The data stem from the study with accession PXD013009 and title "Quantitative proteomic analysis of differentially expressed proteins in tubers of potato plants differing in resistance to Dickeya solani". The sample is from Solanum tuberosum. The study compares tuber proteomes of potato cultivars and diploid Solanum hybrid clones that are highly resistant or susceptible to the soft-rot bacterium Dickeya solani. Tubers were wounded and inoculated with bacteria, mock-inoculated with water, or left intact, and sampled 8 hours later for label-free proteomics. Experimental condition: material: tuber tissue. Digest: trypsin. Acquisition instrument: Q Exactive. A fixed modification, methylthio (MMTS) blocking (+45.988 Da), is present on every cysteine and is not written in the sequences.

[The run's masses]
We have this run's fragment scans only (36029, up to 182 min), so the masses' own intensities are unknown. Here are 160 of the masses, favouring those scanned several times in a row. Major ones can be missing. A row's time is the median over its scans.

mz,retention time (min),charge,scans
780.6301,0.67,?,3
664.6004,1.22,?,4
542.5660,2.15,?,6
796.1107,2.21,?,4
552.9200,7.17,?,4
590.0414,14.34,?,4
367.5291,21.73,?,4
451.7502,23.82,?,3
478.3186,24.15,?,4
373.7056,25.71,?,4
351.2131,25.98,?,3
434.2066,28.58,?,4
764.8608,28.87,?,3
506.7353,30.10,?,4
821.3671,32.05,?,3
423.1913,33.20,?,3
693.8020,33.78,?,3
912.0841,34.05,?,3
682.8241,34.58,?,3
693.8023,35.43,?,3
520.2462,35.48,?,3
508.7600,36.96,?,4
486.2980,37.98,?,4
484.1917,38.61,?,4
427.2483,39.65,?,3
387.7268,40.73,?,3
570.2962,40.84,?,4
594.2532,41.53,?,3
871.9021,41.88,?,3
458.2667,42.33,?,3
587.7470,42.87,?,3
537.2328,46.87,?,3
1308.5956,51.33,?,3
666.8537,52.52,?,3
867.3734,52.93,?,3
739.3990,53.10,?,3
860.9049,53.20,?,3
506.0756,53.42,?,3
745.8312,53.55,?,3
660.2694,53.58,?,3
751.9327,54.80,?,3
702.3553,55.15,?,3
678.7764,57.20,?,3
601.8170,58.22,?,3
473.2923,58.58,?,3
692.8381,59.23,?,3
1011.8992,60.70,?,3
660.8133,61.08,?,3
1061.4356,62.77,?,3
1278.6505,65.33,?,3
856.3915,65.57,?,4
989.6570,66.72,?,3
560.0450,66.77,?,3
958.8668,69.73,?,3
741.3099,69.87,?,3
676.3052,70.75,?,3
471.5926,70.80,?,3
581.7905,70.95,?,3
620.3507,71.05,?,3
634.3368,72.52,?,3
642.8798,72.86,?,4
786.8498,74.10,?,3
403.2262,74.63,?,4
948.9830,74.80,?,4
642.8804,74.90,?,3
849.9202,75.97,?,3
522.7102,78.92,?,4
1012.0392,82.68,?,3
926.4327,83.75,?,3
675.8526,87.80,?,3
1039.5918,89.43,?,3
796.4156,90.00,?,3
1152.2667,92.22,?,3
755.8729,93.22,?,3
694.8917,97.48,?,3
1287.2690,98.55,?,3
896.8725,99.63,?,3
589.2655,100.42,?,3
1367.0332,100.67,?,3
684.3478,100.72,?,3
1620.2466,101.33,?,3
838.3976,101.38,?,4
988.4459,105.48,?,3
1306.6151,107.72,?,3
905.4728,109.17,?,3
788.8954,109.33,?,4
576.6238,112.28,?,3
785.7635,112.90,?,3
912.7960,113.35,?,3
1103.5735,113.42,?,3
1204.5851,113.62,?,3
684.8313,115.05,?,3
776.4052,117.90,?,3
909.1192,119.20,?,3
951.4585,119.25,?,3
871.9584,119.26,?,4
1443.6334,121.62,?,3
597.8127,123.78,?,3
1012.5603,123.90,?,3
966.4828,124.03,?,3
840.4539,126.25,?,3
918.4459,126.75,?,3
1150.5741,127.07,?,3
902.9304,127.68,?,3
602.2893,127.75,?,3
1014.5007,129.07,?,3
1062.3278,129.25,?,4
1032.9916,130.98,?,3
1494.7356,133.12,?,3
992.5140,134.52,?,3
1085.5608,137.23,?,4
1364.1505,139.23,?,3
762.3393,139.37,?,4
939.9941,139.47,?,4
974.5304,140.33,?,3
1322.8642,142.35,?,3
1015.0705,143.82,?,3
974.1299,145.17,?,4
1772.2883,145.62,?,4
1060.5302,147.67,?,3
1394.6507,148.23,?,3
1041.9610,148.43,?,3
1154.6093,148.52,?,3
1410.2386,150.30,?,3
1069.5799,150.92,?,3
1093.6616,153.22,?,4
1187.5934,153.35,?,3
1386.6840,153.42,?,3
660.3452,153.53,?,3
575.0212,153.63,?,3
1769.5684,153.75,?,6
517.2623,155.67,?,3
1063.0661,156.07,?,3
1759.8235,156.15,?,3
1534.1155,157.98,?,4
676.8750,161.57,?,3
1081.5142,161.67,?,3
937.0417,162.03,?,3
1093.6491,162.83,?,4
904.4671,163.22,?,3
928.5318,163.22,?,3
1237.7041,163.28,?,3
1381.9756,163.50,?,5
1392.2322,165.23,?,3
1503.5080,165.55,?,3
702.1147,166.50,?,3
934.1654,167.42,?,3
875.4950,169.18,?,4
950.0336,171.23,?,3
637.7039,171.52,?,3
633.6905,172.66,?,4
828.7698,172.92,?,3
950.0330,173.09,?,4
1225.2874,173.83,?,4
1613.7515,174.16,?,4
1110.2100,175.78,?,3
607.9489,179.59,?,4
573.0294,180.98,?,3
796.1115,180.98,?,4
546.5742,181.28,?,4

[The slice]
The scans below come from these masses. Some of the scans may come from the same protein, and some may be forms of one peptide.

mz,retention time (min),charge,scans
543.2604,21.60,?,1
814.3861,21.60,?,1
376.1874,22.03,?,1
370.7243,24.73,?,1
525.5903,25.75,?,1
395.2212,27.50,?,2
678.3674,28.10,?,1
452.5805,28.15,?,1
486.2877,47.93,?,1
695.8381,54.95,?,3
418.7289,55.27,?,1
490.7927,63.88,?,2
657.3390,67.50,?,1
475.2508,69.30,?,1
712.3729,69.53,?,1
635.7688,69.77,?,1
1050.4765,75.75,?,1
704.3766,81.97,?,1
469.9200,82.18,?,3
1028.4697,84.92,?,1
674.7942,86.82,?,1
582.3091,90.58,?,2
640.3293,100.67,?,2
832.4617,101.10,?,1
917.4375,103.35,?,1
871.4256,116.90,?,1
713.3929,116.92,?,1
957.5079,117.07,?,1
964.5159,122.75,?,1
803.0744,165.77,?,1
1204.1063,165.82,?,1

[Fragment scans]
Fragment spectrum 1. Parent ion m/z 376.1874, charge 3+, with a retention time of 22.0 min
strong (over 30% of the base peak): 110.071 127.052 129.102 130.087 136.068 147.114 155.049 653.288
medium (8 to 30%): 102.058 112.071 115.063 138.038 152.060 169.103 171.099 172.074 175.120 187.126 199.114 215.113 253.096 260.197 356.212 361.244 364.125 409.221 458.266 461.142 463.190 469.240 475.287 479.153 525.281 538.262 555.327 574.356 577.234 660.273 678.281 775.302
Best candidate: GNEDHVNTIK (99%)
Labelled peaks: 110.071 -> imm. H, 129.102 -> y1-H2O, 130.087 -> y1-NH3, 147.114 -> y1, 172.074 -> b2, 253.096 -> int(DH), 260.197 -> y2, 356.212 -> y6(2+), 361.244 -> y3, 458.266 -> y4-NH3, 469.240 -> y8-H2O(2+), 475.287 -> y4, 574.356 -> y5

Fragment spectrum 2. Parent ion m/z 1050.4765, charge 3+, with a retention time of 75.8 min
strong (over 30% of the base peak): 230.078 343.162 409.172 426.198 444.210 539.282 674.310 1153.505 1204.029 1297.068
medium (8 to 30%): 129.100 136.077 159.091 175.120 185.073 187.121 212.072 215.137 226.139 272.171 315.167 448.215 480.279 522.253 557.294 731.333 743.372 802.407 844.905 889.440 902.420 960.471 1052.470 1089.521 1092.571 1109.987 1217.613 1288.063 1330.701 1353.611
Best candidate: DNLTLWTSDNADDAGDDIKEASKPESGER (99%)
Labelled peaks: 159.091 -> imm. W, 175.120 -> y1, 215.137 -> int(LT), 230.078 -> b2, 315.167 -> a3, 343.162 -> b3, 426.198 -> b4-H2O, 444.210 -> b4, 448.215 -> y4, 539.282 -> b5-H2O, 557.294 -> b5, 674.310 -> y6, 743.372 -> b6, 802.407 -> y7, 844.905 -> y16(2+), 889.440 -> y8, 902.420 -> y17(2+), 960.471 -> y9, 1052.470 -> y20(2+), 1089.521 -> y10, 1109.987 -> y21(2+), 1153.505 -> y22(2+), 1204.029 -> y23(2+), 1217.613 -> y11, 1288.063 -> y24-H2O(2+), 1297.068 -> y24(2+), 1330.701 -> y12, 1353.611 -> y25(2+)

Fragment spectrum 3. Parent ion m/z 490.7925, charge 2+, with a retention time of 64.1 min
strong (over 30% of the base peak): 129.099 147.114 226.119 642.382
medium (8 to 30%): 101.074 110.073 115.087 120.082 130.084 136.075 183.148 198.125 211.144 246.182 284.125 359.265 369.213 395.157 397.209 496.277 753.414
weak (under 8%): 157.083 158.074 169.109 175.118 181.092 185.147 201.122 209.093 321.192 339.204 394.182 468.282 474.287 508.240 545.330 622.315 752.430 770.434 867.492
Best candidate: LPQPADLVK (99%)
Labelled peaks: 130.084 -> y1-NH3, 147.114 -> y1, 183.148 -> a2, 198.125 -> int(PQ-CO), 211.144 -> b2, 226.119 -> int(PQ), 246.182 -> y2, 284.125 -> int(PAD), 321.192 -> b3-H2O, 339.204 -> b3, 359.265 -> y3, 397.209 -> int(PADL), 474.287 -> y4, 496.277 -> int(PADLV), 545.330 -> y5, 622.315 -> b6, 642.382 -> y6, 752.430 -> y7-H2O, 753.414 -> y7-NH3, 770.434 -> y7, 867.492 -> y8

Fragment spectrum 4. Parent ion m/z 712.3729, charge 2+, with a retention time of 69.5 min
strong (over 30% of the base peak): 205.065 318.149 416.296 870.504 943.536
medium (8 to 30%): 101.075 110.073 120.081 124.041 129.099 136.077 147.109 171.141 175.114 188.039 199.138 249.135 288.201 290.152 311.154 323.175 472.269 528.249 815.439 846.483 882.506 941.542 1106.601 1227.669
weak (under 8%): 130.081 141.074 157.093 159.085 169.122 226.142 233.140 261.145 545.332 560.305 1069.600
Best candidate: GM[Oxidation]IYPPFADIRK (90%)
Labelled peaks: 120.081 -> imm. F, 136.077 -> imm. Y, 205.065 -> b2, 290.152 -> a3, 318.149 -> b3, 416.296 -> y3, 472.269 -> y8(2+), 528.249 -> int(PPFAD), 846.483 -> y7, 943.536 -> y8, 1106.601 -> y9

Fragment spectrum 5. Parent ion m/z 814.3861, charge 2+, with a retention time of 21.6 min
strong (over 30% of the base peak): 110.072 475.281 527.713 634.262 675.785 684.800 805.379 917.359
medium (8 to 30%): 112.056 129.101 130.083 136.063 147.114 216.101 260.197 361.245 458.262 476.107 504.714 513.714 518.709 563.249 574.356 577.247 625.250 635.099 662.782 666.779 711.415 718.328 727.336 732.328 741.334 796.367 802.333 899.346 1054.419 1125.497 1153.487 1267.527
Against scan 1, this peptide measures about 501.22 Da heavier. Recurring here: that scan's y1, y2, y3 and y5.
Best candidate: EESRGNEDHVNTIK (99%)
Labelled peaks: 110.072 -> imm. H, 129.101 -> y1-H2O, 147.114 -> y1, 260.197 -> y2, 361.245 -> y3, 458.262 -> y4-NH3, 518.709 -> b9-H2O(2+), 527.713 -> b9(2+), 574.356 -> y5, 577.247 -> b10(2+), 675.785 -> b12-H2O(2+), 711.415 -> y6, 732.328 -> b13-H2O(2+), 741.334 -> b13(2+), 802.333 -> b7, 805.379 -> precursor-H2O(2+), 899.346 -> b8-H2O, 917.359 -> b8, 1054.419 -> b9, 1125.497 -> a10, 1153.487 -> b10, 1267.527 -> b11

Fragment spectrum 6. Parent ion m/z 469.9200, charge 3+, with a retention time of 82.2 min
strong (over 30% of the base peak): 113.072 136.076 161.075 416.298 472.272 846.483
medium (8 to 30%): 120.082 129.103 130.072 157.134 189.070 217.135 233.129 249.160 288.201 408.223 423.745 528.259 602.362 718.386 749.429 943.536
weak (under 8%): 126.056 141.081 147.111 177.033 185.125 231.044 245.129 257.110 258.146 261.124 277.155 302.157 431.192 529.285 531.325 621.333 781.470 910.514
Compared with scan 4, the neutral mass is about 15.99 Da lighter. Recurring here: scan 4's y3, y7, y8 and y8(2+). Moved by the same mass: that scan's b2 to 189.070, b3 to 302.157.
Best candidate: GMIYPPFADIRK (99%)
Labelled peaks: 120.082 -> imm. F, 129.103 -> y1-H2O, 136.076 -> imm. Y, 147.111 -> y1, 161.075 -> a2, 189.070 -> b2, 217.135 -> int(PF-CO), 233.129 -> int(YP-CO), 245.129 -> int(PF), 249.160 -> int(IY-CO), 261.124 -> int(YP), 277.155 -> int(IY), 302.157 -> b3, 416.298 -> y3, 423.745 -> y7(2+), 431.192 -> int(PFAD), 472.272 -> y8(2+), 531.325 -> y4, 602.362 -> y5, 749.429 -> y6, 846.483 -> y7, 943.536 -> y8

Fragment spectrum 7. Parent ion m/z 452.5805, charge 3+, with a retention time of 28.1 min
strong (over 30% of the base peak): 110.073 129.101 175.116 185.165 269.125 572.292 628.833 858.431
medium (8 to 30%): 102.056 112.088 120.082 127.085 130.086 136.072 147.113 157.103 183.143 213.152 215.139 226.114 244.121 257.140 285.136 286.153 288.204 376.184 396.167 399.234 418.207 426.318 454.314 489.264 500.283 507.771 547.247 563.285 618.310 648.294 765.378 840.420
Best candidate: VIERPLTENER (99%)
Labelled peaks: 102.056 -> imm. E, 112.088 -> imm. R-NH3, 175.116 -> y1, 185.165 -> a2, 215.139 -> int(LT), 286.153 -> y2-H2O, 399.234 -> int(IER), 418.207 -> y3, 507.771 -> y8(2+), 547.247 -> y4, 563.285 -> y9-H2O(2+), 572.292 -> y9(2+), 628.833 -> y10(2+), 648.294 -> y5, 840.420 -> y7-H2O, 858.431 -> y7
Further peaks fit a co-eluting peptide: HFEIGGDK [z=2] - 147.113 -> y1, 285.136 -> b2, 376.184 -> y4, 489.264 -> y5, 618.310 -> y6, 765.378 -> y7

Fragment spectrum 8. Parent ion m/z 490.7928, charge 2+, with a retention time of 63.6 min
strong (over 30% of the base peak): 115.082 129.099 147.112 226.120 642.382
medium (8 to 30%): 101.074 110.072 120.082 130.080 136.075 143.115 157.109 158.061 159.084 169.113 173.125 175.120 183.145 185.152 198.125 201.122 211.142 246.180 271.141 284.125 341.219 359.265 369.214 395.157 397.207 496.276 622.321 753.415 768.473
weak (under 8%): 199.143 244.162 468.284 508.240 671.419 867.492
Same precursor as scan 3. The peaks in common include scan 3's b2, b6, y1, y2, y3, y6 and y8.
Best candidate: LPQPADLVK (99%)
Labelled peaks: 147.112 -> y1, 211.142 -> b2, 246.180 -> y2, 284.125 -> int(PAD), 359.265 -> y3, 397.207 -> int(PADL), 496.276 -> int(PADLV), 622.321 -> b6, 642.382 -> y6, 753.415 -> y7-NH3, 867.492 -> y8

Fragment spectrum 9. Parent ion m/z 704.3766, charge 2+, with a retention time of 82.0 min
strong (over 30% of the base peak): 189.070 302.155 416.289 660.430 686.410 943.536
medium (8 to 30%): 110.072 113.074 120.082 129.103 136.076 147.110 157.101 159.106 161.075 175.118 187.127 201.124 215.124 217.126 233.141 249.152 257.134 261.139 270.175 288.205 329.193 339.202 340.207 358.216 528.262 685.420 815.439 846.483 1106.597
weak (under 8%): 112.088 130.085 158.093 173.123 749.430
The same neutral mass as scan 6, in a different charge state and at about the same time. Recurring here: that scan's b2, b3, y1, y6, y7 and y8.
Best candidate: GMIYPPFADIRK (99%)
Labelled peaks: 112.088 -> imm. R-NH3, 120.082 -> imm. F, 129.103 -> y1-H2O, 130.085 -> y1-NH3, 136.076 -> imm. Y, 147.110 -> y1, 161.075 -> a2, 189.070 -> b2, 302.155 -> b3, 749.430 -> y6, 846.483 -> y7, 943.536 -> y8, 1106.597 -> y9

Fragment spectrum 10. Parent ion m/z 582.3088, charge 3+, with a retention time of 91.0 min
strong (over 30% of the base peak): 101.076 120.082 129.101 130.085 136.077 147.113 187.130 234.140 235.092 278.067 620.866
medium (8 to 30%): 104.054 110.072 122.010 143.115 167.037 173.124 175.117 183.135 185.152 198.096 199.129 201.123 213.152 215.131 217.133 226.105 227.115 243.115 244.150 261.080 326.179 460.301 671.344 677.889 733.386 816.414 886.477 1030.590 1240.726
Best candidate: ICQNPIALRDDLLSK (90%)
Labelled peaks: 129.101 -> y1-H2O, 130.085 -> y1-NH3, 147.113 -> y1, 235.092 -> a2, 620.866 -> y11(2+), 677.889 -> y12(2+), 816.414 -> y14(2+), 1030.590 -> y9, 1240.726 -> y11

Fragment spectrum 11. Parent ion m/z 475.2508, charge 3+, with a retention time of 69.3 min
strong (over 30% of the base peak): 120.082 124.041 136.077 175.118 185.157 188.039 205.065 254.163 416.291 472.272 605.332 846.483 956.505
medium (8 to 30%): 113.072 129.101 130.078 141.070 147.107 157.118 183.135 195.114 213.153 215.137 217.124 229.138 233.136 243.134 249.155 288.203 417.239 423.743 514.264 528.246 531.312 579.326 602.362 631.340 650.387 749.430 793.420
The same neutral mass as scan 4, in a different charge state and at about the same time. The peaks in common include scan 4's b2, y7 and y8(2+).
Best candidate: GM[Oxidation]IYPPFADIRK (99%)
Labelled peaks: 120.082 -> imm. F, 129.101 -> y1-H2O, 136.077 -> imm. Y, 205.065 -> b2, 423.743 -> y7(2+), 472.272 -> y8(2+), 514.264 -> b5-CH4SO, 528.246 -> int(PPFAD), 602.362 -> y5, 749.430 -> y6, 846.483 -> y7

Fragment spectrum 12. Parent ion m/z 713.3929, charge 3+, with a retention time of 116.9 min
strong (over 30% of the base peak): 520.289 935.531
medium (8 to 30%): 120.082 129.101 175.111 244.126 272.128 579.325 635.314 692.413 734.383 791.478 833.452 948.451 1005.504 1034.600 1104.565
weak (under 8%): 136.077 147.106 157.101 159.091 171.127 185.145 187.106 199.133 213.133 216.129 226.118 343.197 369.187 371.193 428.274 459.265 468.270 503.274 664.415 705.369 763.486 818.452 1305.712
Best candidate: PRDPLIVSGVVGDVVDPFTR (99%)
Labelled peaks: 120.082 -> imm. F, 187.106 -> int(VS), 343.197 -> int(VSGV), 369.187 -> b3, 371.193 -> int(VVGD), 459.265 -> b9-H2O(2+), 468.270 -> b9(2+), 520.289 -> y4, 579.325 -> b5, 635.314 -> y5, 664.415 -> a6, 692.413 -> b6, 734.383 -> y6, 763.486 -> a7, 791.478 -> b7, 833.452 -> y7, 935.531 -> b9, 1005.504 -> y9, 1034.600 -> b10, 1104.565 -> y10, 1305.712 -> b13

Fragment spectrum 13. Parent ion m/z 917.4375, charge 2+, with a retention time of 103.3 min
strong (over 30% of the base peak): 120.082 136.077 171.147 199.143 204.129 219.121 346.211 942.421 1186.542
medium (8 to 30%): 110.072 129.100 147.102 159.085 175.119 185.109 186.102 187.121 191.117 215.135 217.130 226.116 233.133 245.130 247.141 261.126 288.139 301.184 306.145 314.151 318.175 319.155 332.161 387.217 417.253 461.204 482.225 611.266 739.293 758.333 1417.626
Best candidate: VVFASGSPFPSFEYDGK (99%)
Labelled peaks: 120.082 -> imm. F, 136.077 -> imm. Y, 171.147 -> a2, 199.143 -> b2, 245.130 -> int(PF), 306.145 -> int(FAS), 314.151 -> int(SPF-H2O), 319.155 -> y3, 332.161 -> int(SPF), 346.211 -> b3, 417.253 -> b4, 461.204 -> int(PSFE), 482.225 -> y4, 611.266 -> y5, 739.293 -> int(PSFEYD), 758.333 -> y6, 942.421 -> y8, 1186.542 -> y10, 1417.626 -> y13

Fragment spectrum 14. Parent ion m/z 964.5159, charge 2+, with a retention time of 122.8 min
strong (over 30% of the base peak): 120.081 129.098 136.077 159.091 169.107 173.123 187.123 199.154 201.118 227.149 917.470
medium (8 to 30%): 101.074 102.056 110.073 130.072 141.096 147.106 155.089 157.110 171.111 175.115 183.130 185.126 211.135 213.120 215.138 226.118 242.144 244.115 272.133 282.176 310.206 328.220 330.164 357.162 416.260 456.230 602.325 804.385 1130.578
Best candidate: LLTLNGWNVLSDADQIR (90%)
Labelled peaks: 157.110 -> y1-H2O, 159.091 -> imm. W, 328.220 -> b3, 416.260 -> y3, 602.325 -> y5, 804.385 -> y7, 917.470 -> y8, 1130.578 -> y10

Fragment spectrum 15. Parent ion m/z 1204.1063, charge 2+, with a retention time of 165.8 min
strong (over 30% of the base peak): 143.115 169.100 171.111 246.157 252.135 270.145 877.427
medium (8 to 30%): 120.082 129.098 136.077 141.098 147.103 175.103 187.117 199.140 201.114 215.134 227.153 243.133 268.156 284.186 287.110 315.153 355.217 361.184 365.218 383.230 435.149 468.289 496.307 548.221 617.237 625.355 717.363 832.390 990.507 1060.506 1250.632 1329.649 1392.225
Best candidate: ICDGILSLLESNLIPSASTAESK (60%)
Labelled peaks: 548.221 -> b5, 717.363 -> y14(2+), 877.427 -> y9, 990.507 -> y10

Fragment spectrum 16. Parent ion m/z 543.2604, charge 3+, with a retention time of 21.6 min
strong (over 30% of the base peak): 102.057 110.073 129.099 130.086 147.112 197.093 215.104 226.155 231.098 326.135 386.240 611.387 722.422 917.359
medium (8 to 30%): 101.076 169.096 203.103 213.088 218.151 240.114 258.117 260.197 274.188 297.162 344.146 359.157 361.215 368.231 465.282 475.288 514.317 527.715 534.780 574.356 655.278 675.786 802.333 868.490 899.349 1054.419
Same neutral mass as scan 5, in a different charge state and at about the same time. Recurring here: scan 5's b7, b8, b9, b9(2+), y1, y2 and y5.
Best candidate: EESRGNEDHVNTIK (90%)
Labelled peaks: 102.057 -> a1, 110.073 -> imm. H, 130.086 -> y1-NH3, 147.112 -> y1, 231.098 -> a2, 260.197 -> y2, 475.288 -> y4, 527.715 -> b9(2+), 574.356 -> y5, 655.278 -> b6-H2O, 675.786 -> b12-H2O(2+), 802.333 -> b7, 899.349 -> b8-H2O, 917.359 -> b8, 1054.419 -> b9

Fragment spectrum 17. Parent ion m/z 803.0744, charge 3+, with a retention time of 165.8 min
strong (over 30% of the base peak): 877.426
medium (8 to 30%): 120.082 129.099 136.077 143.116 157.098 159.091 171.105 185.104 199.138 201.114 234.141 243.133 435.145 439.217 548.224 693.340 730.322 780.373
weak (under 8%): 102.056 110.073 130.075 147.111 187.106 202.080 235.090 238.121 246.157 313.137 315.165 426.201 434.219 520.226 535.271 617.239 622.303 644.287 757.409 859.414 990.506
Best candidate: ICDGILSLLESNLIPSASTAESK (99%)
Labelled peaks: 102.056 -> imm. E, 147.111 -> y1, 202.080 -> int(SN), 234.141 -> y2, 235.090 -> a2, 243.133 -> int(LE), 315.165 -> int(SNL), 434.219 -> y4, 439.217 -> y9(2+), 520.226 -> a5, 535.271 -> y5, 548.224 -> b5, 622.303 -> y6, 693.340 -> y7, 730.322 -> b7-H2O, 780.373 -> y8, 859.414 -> y9-H2O, 877.426 -> y9, 990.506 -> y10

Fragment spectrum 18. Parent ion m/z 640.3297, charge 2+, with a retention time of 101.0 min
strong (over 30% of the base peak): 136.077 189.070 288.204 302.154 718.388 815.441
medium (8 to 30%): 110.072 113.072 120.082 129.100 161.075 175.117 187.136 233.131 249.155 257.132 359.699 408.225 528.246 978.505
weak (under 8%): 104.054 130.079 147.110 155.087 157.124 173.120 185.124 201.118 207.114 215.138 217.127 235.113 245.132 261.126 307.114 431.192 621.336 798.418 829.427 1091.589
Against scan 6, the neutral mass is about 128.09 Da lighter. The peaks in common include scan 6's b2 and b3. Moved by the same mass, divided by the ion's charge: that scan's y3 to 288.204 (y2 here), y6 to 621.336 (y5 here), y7 to 718.388 (y6 here), y7(2+) to 359.699 (y6(2+) here), y8 to 815.441 (y7 here).
Best candidate: GMIYPPFADIR (99%)
Labelled peaks: 104.054 -> imm. M, 120.082 -> imm. F, 136.077 -> imm. Y, 161.075 -> a2, 175.117 -> y1, 189.070 -> b2, 233.131 -> int(YP-CO), 245.132 -> int(MI), 261.126 -> int(YP), 288.204 -> y2, 302.154 -> b3, 359.699 -> y6(2+), 408.225 -> y7(2+), 431.192 -> int(PFAD), 528.246 -> int(PPFAD), 621.336 -> y5, 718.388 -> y6, 798.418 -> y7-NH3, 815.441 -> y7, 978.505 -> y8, 1091.589 -> y9

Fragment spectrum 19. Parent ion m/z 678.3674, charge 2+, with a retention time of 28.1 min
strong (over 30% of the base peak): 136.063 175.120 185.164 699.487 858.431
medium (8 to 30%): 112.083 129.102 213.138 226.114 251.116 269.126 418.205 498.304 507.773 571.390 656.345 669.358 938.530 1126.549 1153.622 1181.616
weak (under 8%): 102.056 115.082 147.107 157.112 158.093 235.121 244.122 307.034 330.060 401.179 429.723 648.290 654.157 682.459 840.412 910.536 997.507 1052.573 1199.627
Same neutral mass as scan 7, at another charge and at about the same time. The peaks in common include that scan's y1, y3, y5, y7 and y8(2+).
Best candidate: VIERPLTENER (99%)
Labelled peaks: 102.056 -> imm. E, 158.093 -> y1-NH3, 175.120 -> y1, 185.164 -> a2, 401.179 -> y3-NH3, 418.205 -> y3, 429.723 -> y7(2+), 498.304 -> b4, 507.773 -> y8(2+), 648.290 -> y5, 669.358 -> precursor-H2O(2+), 858.431 -> y7, 910.536 -> a8, 938.530 -> b8, 997.507 -> y8-NH3, 1052.573 -> b9, 1126.549 -> y9-NH3, 1153.622 -> a10, 1181.616 -> b10

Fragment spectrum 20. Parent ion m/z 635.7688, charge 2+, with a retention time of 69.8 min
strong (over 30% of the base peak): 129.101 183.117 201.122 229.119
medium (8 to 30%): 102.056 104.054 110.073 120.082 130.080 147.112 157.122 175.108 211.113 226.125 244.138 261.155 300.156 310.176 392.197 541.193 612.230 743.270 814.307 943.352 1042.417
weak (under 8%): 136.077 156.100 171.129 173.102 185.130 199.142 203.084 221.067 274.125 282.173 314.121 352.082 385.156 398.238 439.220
Best candidate: EVVEAMACMNK (99%)
Labelled peaks: 102.056 -> a1, 104.054 -> imm. M, 129.101 -> y1-H2O, 147.112 -> y1, 201.122 -> a2, 203.084 -> int(AM), 229.119 -> b2, 261.155 -> y2, 300.156 -> int(VEA), 310.176 -> b3-H2O, 352.082 -> int(MAC), 392.197 -> y3, 439.220 -> b4-H2O, 541.193 -> y4, 612.230 -> y5, 743.270 -> y6, 814.307 -> y7, 943.352 -> y8, 1042.417 -> y9

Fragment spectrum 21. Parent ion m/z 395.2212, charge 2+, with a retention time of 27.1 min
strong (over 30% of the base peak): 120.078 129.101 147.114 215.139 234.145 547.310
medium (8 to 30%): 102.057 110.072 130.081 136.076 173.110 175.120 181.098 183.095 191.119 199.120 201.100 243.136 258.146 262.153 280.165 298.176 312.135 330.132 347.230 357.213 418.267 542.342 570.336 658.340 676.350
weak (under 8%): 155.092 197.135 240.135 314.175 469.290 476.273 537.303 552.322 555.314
Best candidate: IEAELSK (95%)
Labelled peaks: 102.057 -> imm. E, 129.101 -> y1-H2O, 147.114 -> y1, 215.139 -> a2, 234.145 -> y2, 243.136 -> b2, 314.175 -> b3, 330.132 -> int(EAE), 347.230 -> y3, 476.273 -> y4, 547.310 -> y5, 658.340 -> y6-H2O, 676.350 -> y6

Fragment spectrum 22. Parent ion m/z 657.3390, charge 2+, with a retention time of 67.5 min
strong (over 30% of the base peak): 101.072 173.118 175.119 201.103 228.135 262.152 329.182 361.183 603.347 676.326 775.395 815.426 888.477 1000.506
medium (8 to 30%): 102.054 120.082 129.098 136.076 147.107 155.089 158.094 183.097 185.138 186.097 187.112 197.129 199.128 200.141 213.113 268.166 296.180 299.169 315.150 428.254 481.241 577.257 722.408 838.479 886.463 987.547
Best candidate: EAINAPDIIDSR (99%)
Labelled peaks: 102.054 -> a1, 158.094 -> y1-NH3, 175.119 -> y1, 262.152 -> y2, 481.241 -> b5-H2O, 603.347 -> y5, 815.426 -> y7, 886.463 -> y8, 1000.506 -> y9

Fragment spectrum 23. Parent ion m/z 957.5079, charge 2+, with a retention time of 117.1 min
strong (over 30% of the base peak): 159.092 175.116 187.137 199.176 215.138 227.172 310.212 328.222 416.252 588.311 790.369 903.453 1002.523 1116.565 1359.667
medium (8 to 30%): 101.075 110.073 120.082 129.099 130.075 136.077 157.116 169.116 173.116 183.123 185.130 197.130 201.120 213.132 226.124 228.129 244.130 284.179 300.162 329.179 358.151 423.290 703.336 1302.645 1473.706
Best candidate: LLTLNGWNVLSDGDQIR (99%)
Labelled peaks: 159.092 -> imm. W, 175.116 -> y1, 197.130 -> int(LT-H2O), 215.138 -> int(LT), 310.212 -> b3-H2O, 328.222 -> b3, 329.179 -> int(TLN), 358.151 -> int(NGW), 588.311 -> y5, 703.336 -> y6, 790.369 -> y7, 903.453 -> y8, 1002.523 -> y9, 1116.565 -> y10, 1302.645 -> y11, 1359.667 -> y12, 1473.706 -> y13

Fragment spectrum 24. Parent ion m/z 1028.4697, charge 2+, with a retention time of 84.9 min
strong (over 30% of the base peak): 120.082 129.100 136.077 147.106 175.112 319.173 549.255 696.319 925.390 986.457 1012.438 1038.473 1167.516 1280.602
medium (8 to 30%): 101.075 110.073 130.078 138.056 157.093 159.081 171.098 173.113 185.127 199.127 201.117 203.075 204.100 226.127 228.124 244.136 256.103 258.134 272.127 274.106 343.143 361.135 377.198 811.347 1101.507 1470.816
Best candidate: ASDSSTGGLIEINDFGDTEK (99%)
Labelled peaks: 120.082 -> imm. F, 274.106 -> b3, 361.135 -> b4, 549.255 -> y5, 696.319 -> y6, 811.347 -> y7, 925.390 -> y8, 1038.473 -> y9, 1167.516 -> y10, 1280.602 -> y11

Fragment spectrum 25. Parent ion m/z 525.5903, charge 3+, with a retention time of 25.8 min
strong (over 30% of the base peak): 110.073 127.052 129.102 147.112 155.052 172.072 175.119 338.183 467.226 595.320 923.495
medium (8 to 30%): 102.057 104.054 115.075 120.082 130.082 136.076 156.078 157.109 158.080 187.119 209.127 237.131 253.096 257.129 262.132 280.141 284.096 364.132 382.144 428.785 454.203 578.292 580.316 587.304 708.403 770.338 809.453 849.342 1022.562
Against scan 1, this peptide measures about 448.21 Da heavier. Shared peaks include scan 1's b2. Shifted by that mass: that scan's y1 to 595.320 (y4 here), y2 to 708.403 (y5 here), y3 to 809.453 (y6 here), y4 to 923.495 (y7 here), y5 to 1022.562 (y8 here).
Best candidate: GNEDHVNTIKEYR (99%)
Labelled peaks: 102.057 -> imm. E, 110.073 -> imm. H, 136.076 -> imm. Y, 157.109 -> y1-H2O, 172.072 -> b2, 175.119 -> y1, 253.096 -> int(DH), 338.183 -> y2, 467.226 -> y3, 578.292 -> y4-NH3, 580.316 -> y9(2+), 595.320 -> y4, 708.403 -> y5, 809.453 -> y6, 849.342 -> b8-H2O, 923.495 -> y7, 1022.562 -> y8

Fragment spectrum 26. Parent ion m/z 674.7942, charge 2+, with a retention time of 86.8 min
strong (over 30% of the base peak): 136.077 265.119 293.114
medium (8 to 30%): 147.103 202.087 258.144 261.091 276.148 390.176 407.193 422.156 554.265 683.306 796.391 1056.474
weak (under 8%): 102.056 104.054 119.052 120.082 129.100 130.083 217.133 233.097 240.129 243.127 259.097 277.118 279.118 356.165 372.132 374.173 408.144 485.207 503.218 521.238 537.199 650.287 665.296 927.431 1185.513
Best candidate: YEEMIEFMEK (99%)
Labelled peaks: 102.056 -> imm. E, 104.054 -> imm. M, 120.082 -> imm. F, 136.077 -> imm. Y, 233.097 -> int(EM-CO), 258.144 -> y2-H2O, 261.091 -> int(EM), 265.119 -> a2, 277.118 -> int(EF), 279.118 -> int(FM), 293.114 -> b2, 356.165 -> int(EMI-H2O), 374.173 -> int(EMI), 407.193 -> y3, 422.156 -> b3, 503.218 -> int(EEMI), 537.199 -> int(EFME), 554.265 -> y4, 665.296 -> y5-H2O, 683.306 -> y5, 796.391 -> y6, 927.431 -> y7, 1056.474 -> y8, 1185.513 -> y9

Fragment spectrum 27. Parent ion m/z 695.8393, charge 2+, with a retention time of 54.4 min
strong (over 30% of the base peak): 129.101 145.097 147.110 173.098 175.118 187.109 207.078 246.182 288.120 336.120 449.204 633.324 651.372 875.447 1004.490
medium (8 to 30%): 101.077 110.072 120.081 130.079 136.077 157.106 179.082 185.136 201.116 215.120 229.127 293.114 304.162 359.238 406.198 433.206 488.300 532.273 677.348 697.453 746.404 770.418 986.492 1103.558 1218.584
Best candidate: TADVEELTVEER (99%)
Labelled peaks: 145.097 -> a2, 175.118 -> y1, 288.120 -> b3, 304.162 -> y2, 433.206 -> y3, 532.273 -> y4, 633.324 -> y5, 746.404 -> y6, 875.447 -> y7, 1004.490 -> y8, 1103.558 -> y9, 1218.584 -> y10

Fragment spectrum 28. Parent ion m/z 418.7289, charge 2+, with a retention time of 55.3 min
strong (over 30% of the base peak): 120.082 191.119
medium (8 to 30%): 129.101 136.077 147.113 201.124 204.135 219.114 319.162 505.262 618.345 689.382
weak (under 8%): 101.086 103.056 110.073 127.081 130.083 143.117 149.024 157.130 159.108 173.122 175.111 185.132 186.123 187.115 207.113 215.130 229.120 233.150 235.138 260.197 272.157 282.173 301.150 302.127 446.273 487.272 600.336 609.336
Best candidate: FALSVDGK (95%)
Labelled peaks: 120.082 -> imm. F, 129.101 -> y1-H2O, 147.113 -> y1, 186.123 -> y2-H2O, 191.119 -> a2, 201.124 -> int(LS), 204.135 -> y2, 219.114 -> b2, 301.150 -> y3-H2O, 319.162 -> y3, 505.262 -> y5, 600.336 -> y6-H2O, 618.345 -> y6, 689.382 -> y7

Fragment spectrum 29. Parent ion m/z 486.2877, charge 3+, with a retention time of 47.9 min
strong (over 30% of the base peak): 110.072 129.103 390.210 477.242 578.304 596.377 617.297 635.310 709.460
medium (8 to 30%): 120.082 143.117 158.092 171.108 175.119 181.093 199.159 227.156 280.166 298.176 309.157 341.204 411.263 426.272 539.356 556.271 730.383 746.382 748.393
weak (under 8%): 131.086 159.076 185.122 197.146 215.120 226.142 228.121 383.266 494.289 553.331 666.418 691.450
Best candidate: AVKPTVLIGTSGTGR (90%)
Labelled peaks: 143.117 -> a2, 158.092 -> y1-NH3, 159.076 -> int(GT), 175.119 -> y1, 280.166 -> int(PTV-H2O), 298.176 -> int(PTV), 309.157 -> y7-H2O(2+), 383.266 -> int(VLIG), 390.210 -> y4, 411.263 -> int(PTVL), 426.272 -> int(VKPT), 477.242 -> y5, 596.377 -> b6, 617.297 -> y7-H2O, 635.310 -> y7, 691.450 -> b7-H2O, 709.460 -> b7, 730.383 -> y8-H2O, 748.393 -> y8

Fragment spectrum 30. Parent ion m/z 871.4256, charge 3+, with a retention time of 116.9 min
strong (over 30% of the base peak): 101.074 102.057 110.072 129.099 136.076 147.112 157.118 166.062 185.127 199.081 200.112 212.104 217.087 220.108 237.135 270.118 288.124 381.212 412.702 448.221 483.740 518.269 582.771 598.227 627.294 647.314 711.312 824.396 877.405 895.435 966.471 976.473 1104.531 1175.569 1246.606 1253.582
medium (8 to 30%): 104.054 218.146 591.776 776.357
Best candidate: VHDDMLLAASEALAAQVTEEHYAK (99%)
Labelled peaks: 104.054 -> imm. M, 110.072 -> imm. H, 136.076 -> imm. Y, 147.112 -> y1, 185.127 -> int(LA), 237.135 -> b2, 381.212 -> y3, 412.702 -> b7(2+), 448.221 -> b8(2+), 483.740 -> b9(2+), 518.269 -> y4, 582.771 -> b11-H2O(2+), 591.776 -> b11(2+), 598.227 -> b5, 627.294 -> b12(2+), 647.314 -> y5, 711.312 -> b6, 776.357 -> y6, 824.396 -> b7, 877.405 -> y7, 895.435 -> b8, 966.471 -> b9, 976.473 -> y8, 1104.531 -> y9, 1175.569 -> y10, 1246.606 -> y11, 1253.582 -> b12

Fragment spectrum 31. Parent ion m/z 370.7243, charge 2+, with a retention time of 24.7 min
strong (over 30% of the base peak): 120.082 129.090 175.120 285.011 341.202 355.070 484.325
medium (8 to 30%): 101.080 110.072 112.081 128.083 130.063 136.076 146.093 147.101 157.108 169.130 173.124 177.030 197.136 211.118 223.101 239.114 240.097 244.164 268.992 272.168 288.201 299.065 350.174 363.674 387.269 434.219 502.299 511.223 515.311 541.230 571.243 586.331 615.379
Best candidate: ANAPVLR (60%)
Labelled peaks: 157.108 -> y1-H2O, 175.120 -> y1, 239.114 -> b3-H2O, 240.097 -> b3-NH3, 288.201 -> y2, 387.269 -> y3, 484.325 -> y4

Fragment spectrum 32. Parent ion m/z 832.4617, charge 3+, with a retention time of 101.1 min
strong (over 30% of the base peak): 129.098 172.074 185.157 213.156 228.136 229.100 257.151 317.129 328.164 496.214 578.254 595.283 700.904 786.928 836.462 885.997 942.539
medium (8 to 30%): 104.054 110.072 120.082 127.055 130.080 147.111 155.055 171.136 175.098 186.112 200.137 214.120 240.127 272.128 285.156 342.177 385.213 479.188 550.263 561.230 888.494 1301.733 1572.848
Best candidate: GNLNNVIVVGDVASVRPFIQQQK (90%)
Labelled peaks: 120.082 -> imm. F, 147.111 -> y1, 172.074 -> b2, 214.120 -> int(NV), 228.136 -> int(NL), 285.156 -> b3, 328.164 -> int(NNV), 342.177 -> int(NLN), 496.214 -> b5-NH3, 595.283 -> b6-NH3, 700.904 -> y12(2+), 786.928 -> y14(2+), 836.462 -> y15(2+), 885.997 -> y16(2+), 888.494 -> y7, 942.539 -> y17(2+), 1301.733 -> y11, 1572.848 -> y14

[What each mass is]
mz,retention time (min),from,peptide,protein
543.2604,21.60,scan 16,EESRGNEDHVNTIK,St14j
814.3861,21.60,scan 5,EESRGNEDHVNTIK,St14j
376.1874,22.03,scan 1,GNEDHVNTIK,St14j
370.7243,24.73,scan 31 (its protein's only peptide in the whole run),ANAPVLR (uncertain),"GRAS family transcription factor (M1AYI2), if the peptide is right (rests on one peptide)"
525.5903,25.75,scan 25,GNEDHVNTIKEYR,St14j
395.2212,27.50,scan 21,IEAELSK,St14j
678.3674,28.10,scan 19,VIERPLTENER,Protein tyrosine (M1CYB0)
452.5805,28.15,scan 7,VIERPLTENER,Protein tyrosine (M1CYB0)
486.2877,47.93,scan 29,AVKPTVLIGTSGTGR,Malic enzyme (M1D7J7)
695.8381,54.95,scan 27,TADVEELTVEER,St14j
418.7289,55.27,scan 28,FALSVDGK,Protein tyrosine (M1CYB0)
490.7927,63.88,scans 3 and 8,LPQPADLVK,Malic enzyme (M1D7J7)
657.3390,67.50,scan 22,EAINAPDIIDSR,Flowering locus T (A0ABQ7UU46)
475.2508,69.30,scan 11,GM[Oxidation]IYPPFADIRK,Malic enzyme (M1D7J7)
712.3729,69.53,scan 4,GM[Oxidation]IYPPFADIRK,Malic enzyme (M1D7J7)
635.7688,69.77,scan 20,EVVEAMACMNK,Malic enzyme (M1D7J7)
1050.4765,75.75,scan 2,DNLTLWTSDNADDAGDDIKEASKPESGER,St14j
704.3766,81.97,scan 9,GMIYPPFADIRK,Malic enzyme (M1D7J7)
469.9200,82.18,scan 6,GMIYPPFADIRK,Malic enzyme (M1D7J7)
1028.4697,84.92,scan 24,ASDSSTGGLIEINDFGDTEK,Protein tyrosine (M1CYB0)
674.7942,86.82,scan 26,YEEMIEFMEK,St14j
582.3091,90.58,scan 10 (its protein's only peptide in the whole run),ICQNPIALRDDLLSK,Protein yippee-like (A0ABQ7VFI6) (rests on one peptide)
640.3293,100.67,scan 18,GMIYPPFADIR,Malic enzyme (M1D7J7)
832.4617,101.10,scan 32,GNLNNVIVVGDVASVRPFIQQQK,Protein tyrosine (M1CYB0)
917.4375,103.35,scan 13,VVFASGSPFPSFEYDGK,Malic enzyme (M1D7J7)
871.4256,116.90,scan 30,VHDDMLLAASEALAAQVTEEHYAK,Malic enzyme (M1D7J7)
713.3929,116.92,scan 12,PRDPLIVSGVVGDVVDPFTR,Flowering locus T (A0ABQ7UU46)
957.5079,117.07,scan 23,LLTLNGWNVLSDGDQIR,Protein tyrosine (M1CYB0)
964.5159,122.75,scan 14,LLTLNGWNVLSDADQIR,a variant or close relative of Protein tyrosine (M1CYB0)
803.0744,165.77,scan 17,ICDGILSLLESNLIPSASTAESK,St14j
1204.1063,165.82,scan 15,ICDGILSLLESNLIPSASTAESK (uncertain),"St14j, if the peptide is right"

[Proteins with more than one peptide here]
- Scans 1, 2, 5, 16, 17, 21, 25, 26 and 27: 8 peptides of 14-3-3 protein (St14j, A0A1E1F9A5). These scans cover residues 22-31, 35-46, 74-90, 93-122 and 230-258 of its 260 residues. Scan 15 may belong here too.
- Scans 3, 4, 6, 8, 9, 11, 13, 18, 20, 29 and 30: 7 peptides of Malic enzyme (LOC102580952, M1D7J7). These scans cover residues 397-411, 416-426, 455-471, 499-534 and 556-564 of its 579 residues.
- Scans 7, 14, 19, 23, 24, 28 and 32: 6 peptides of Protein tyrosine (LOC102603794, M1CYB0) or of its close relatives.
- Scans 12 and 22: 2 peptides of Flowering locus T (KY290_025636, A0ABQ7UU46). These scans cover residues 2-21 and 128-139 of its 175 residues.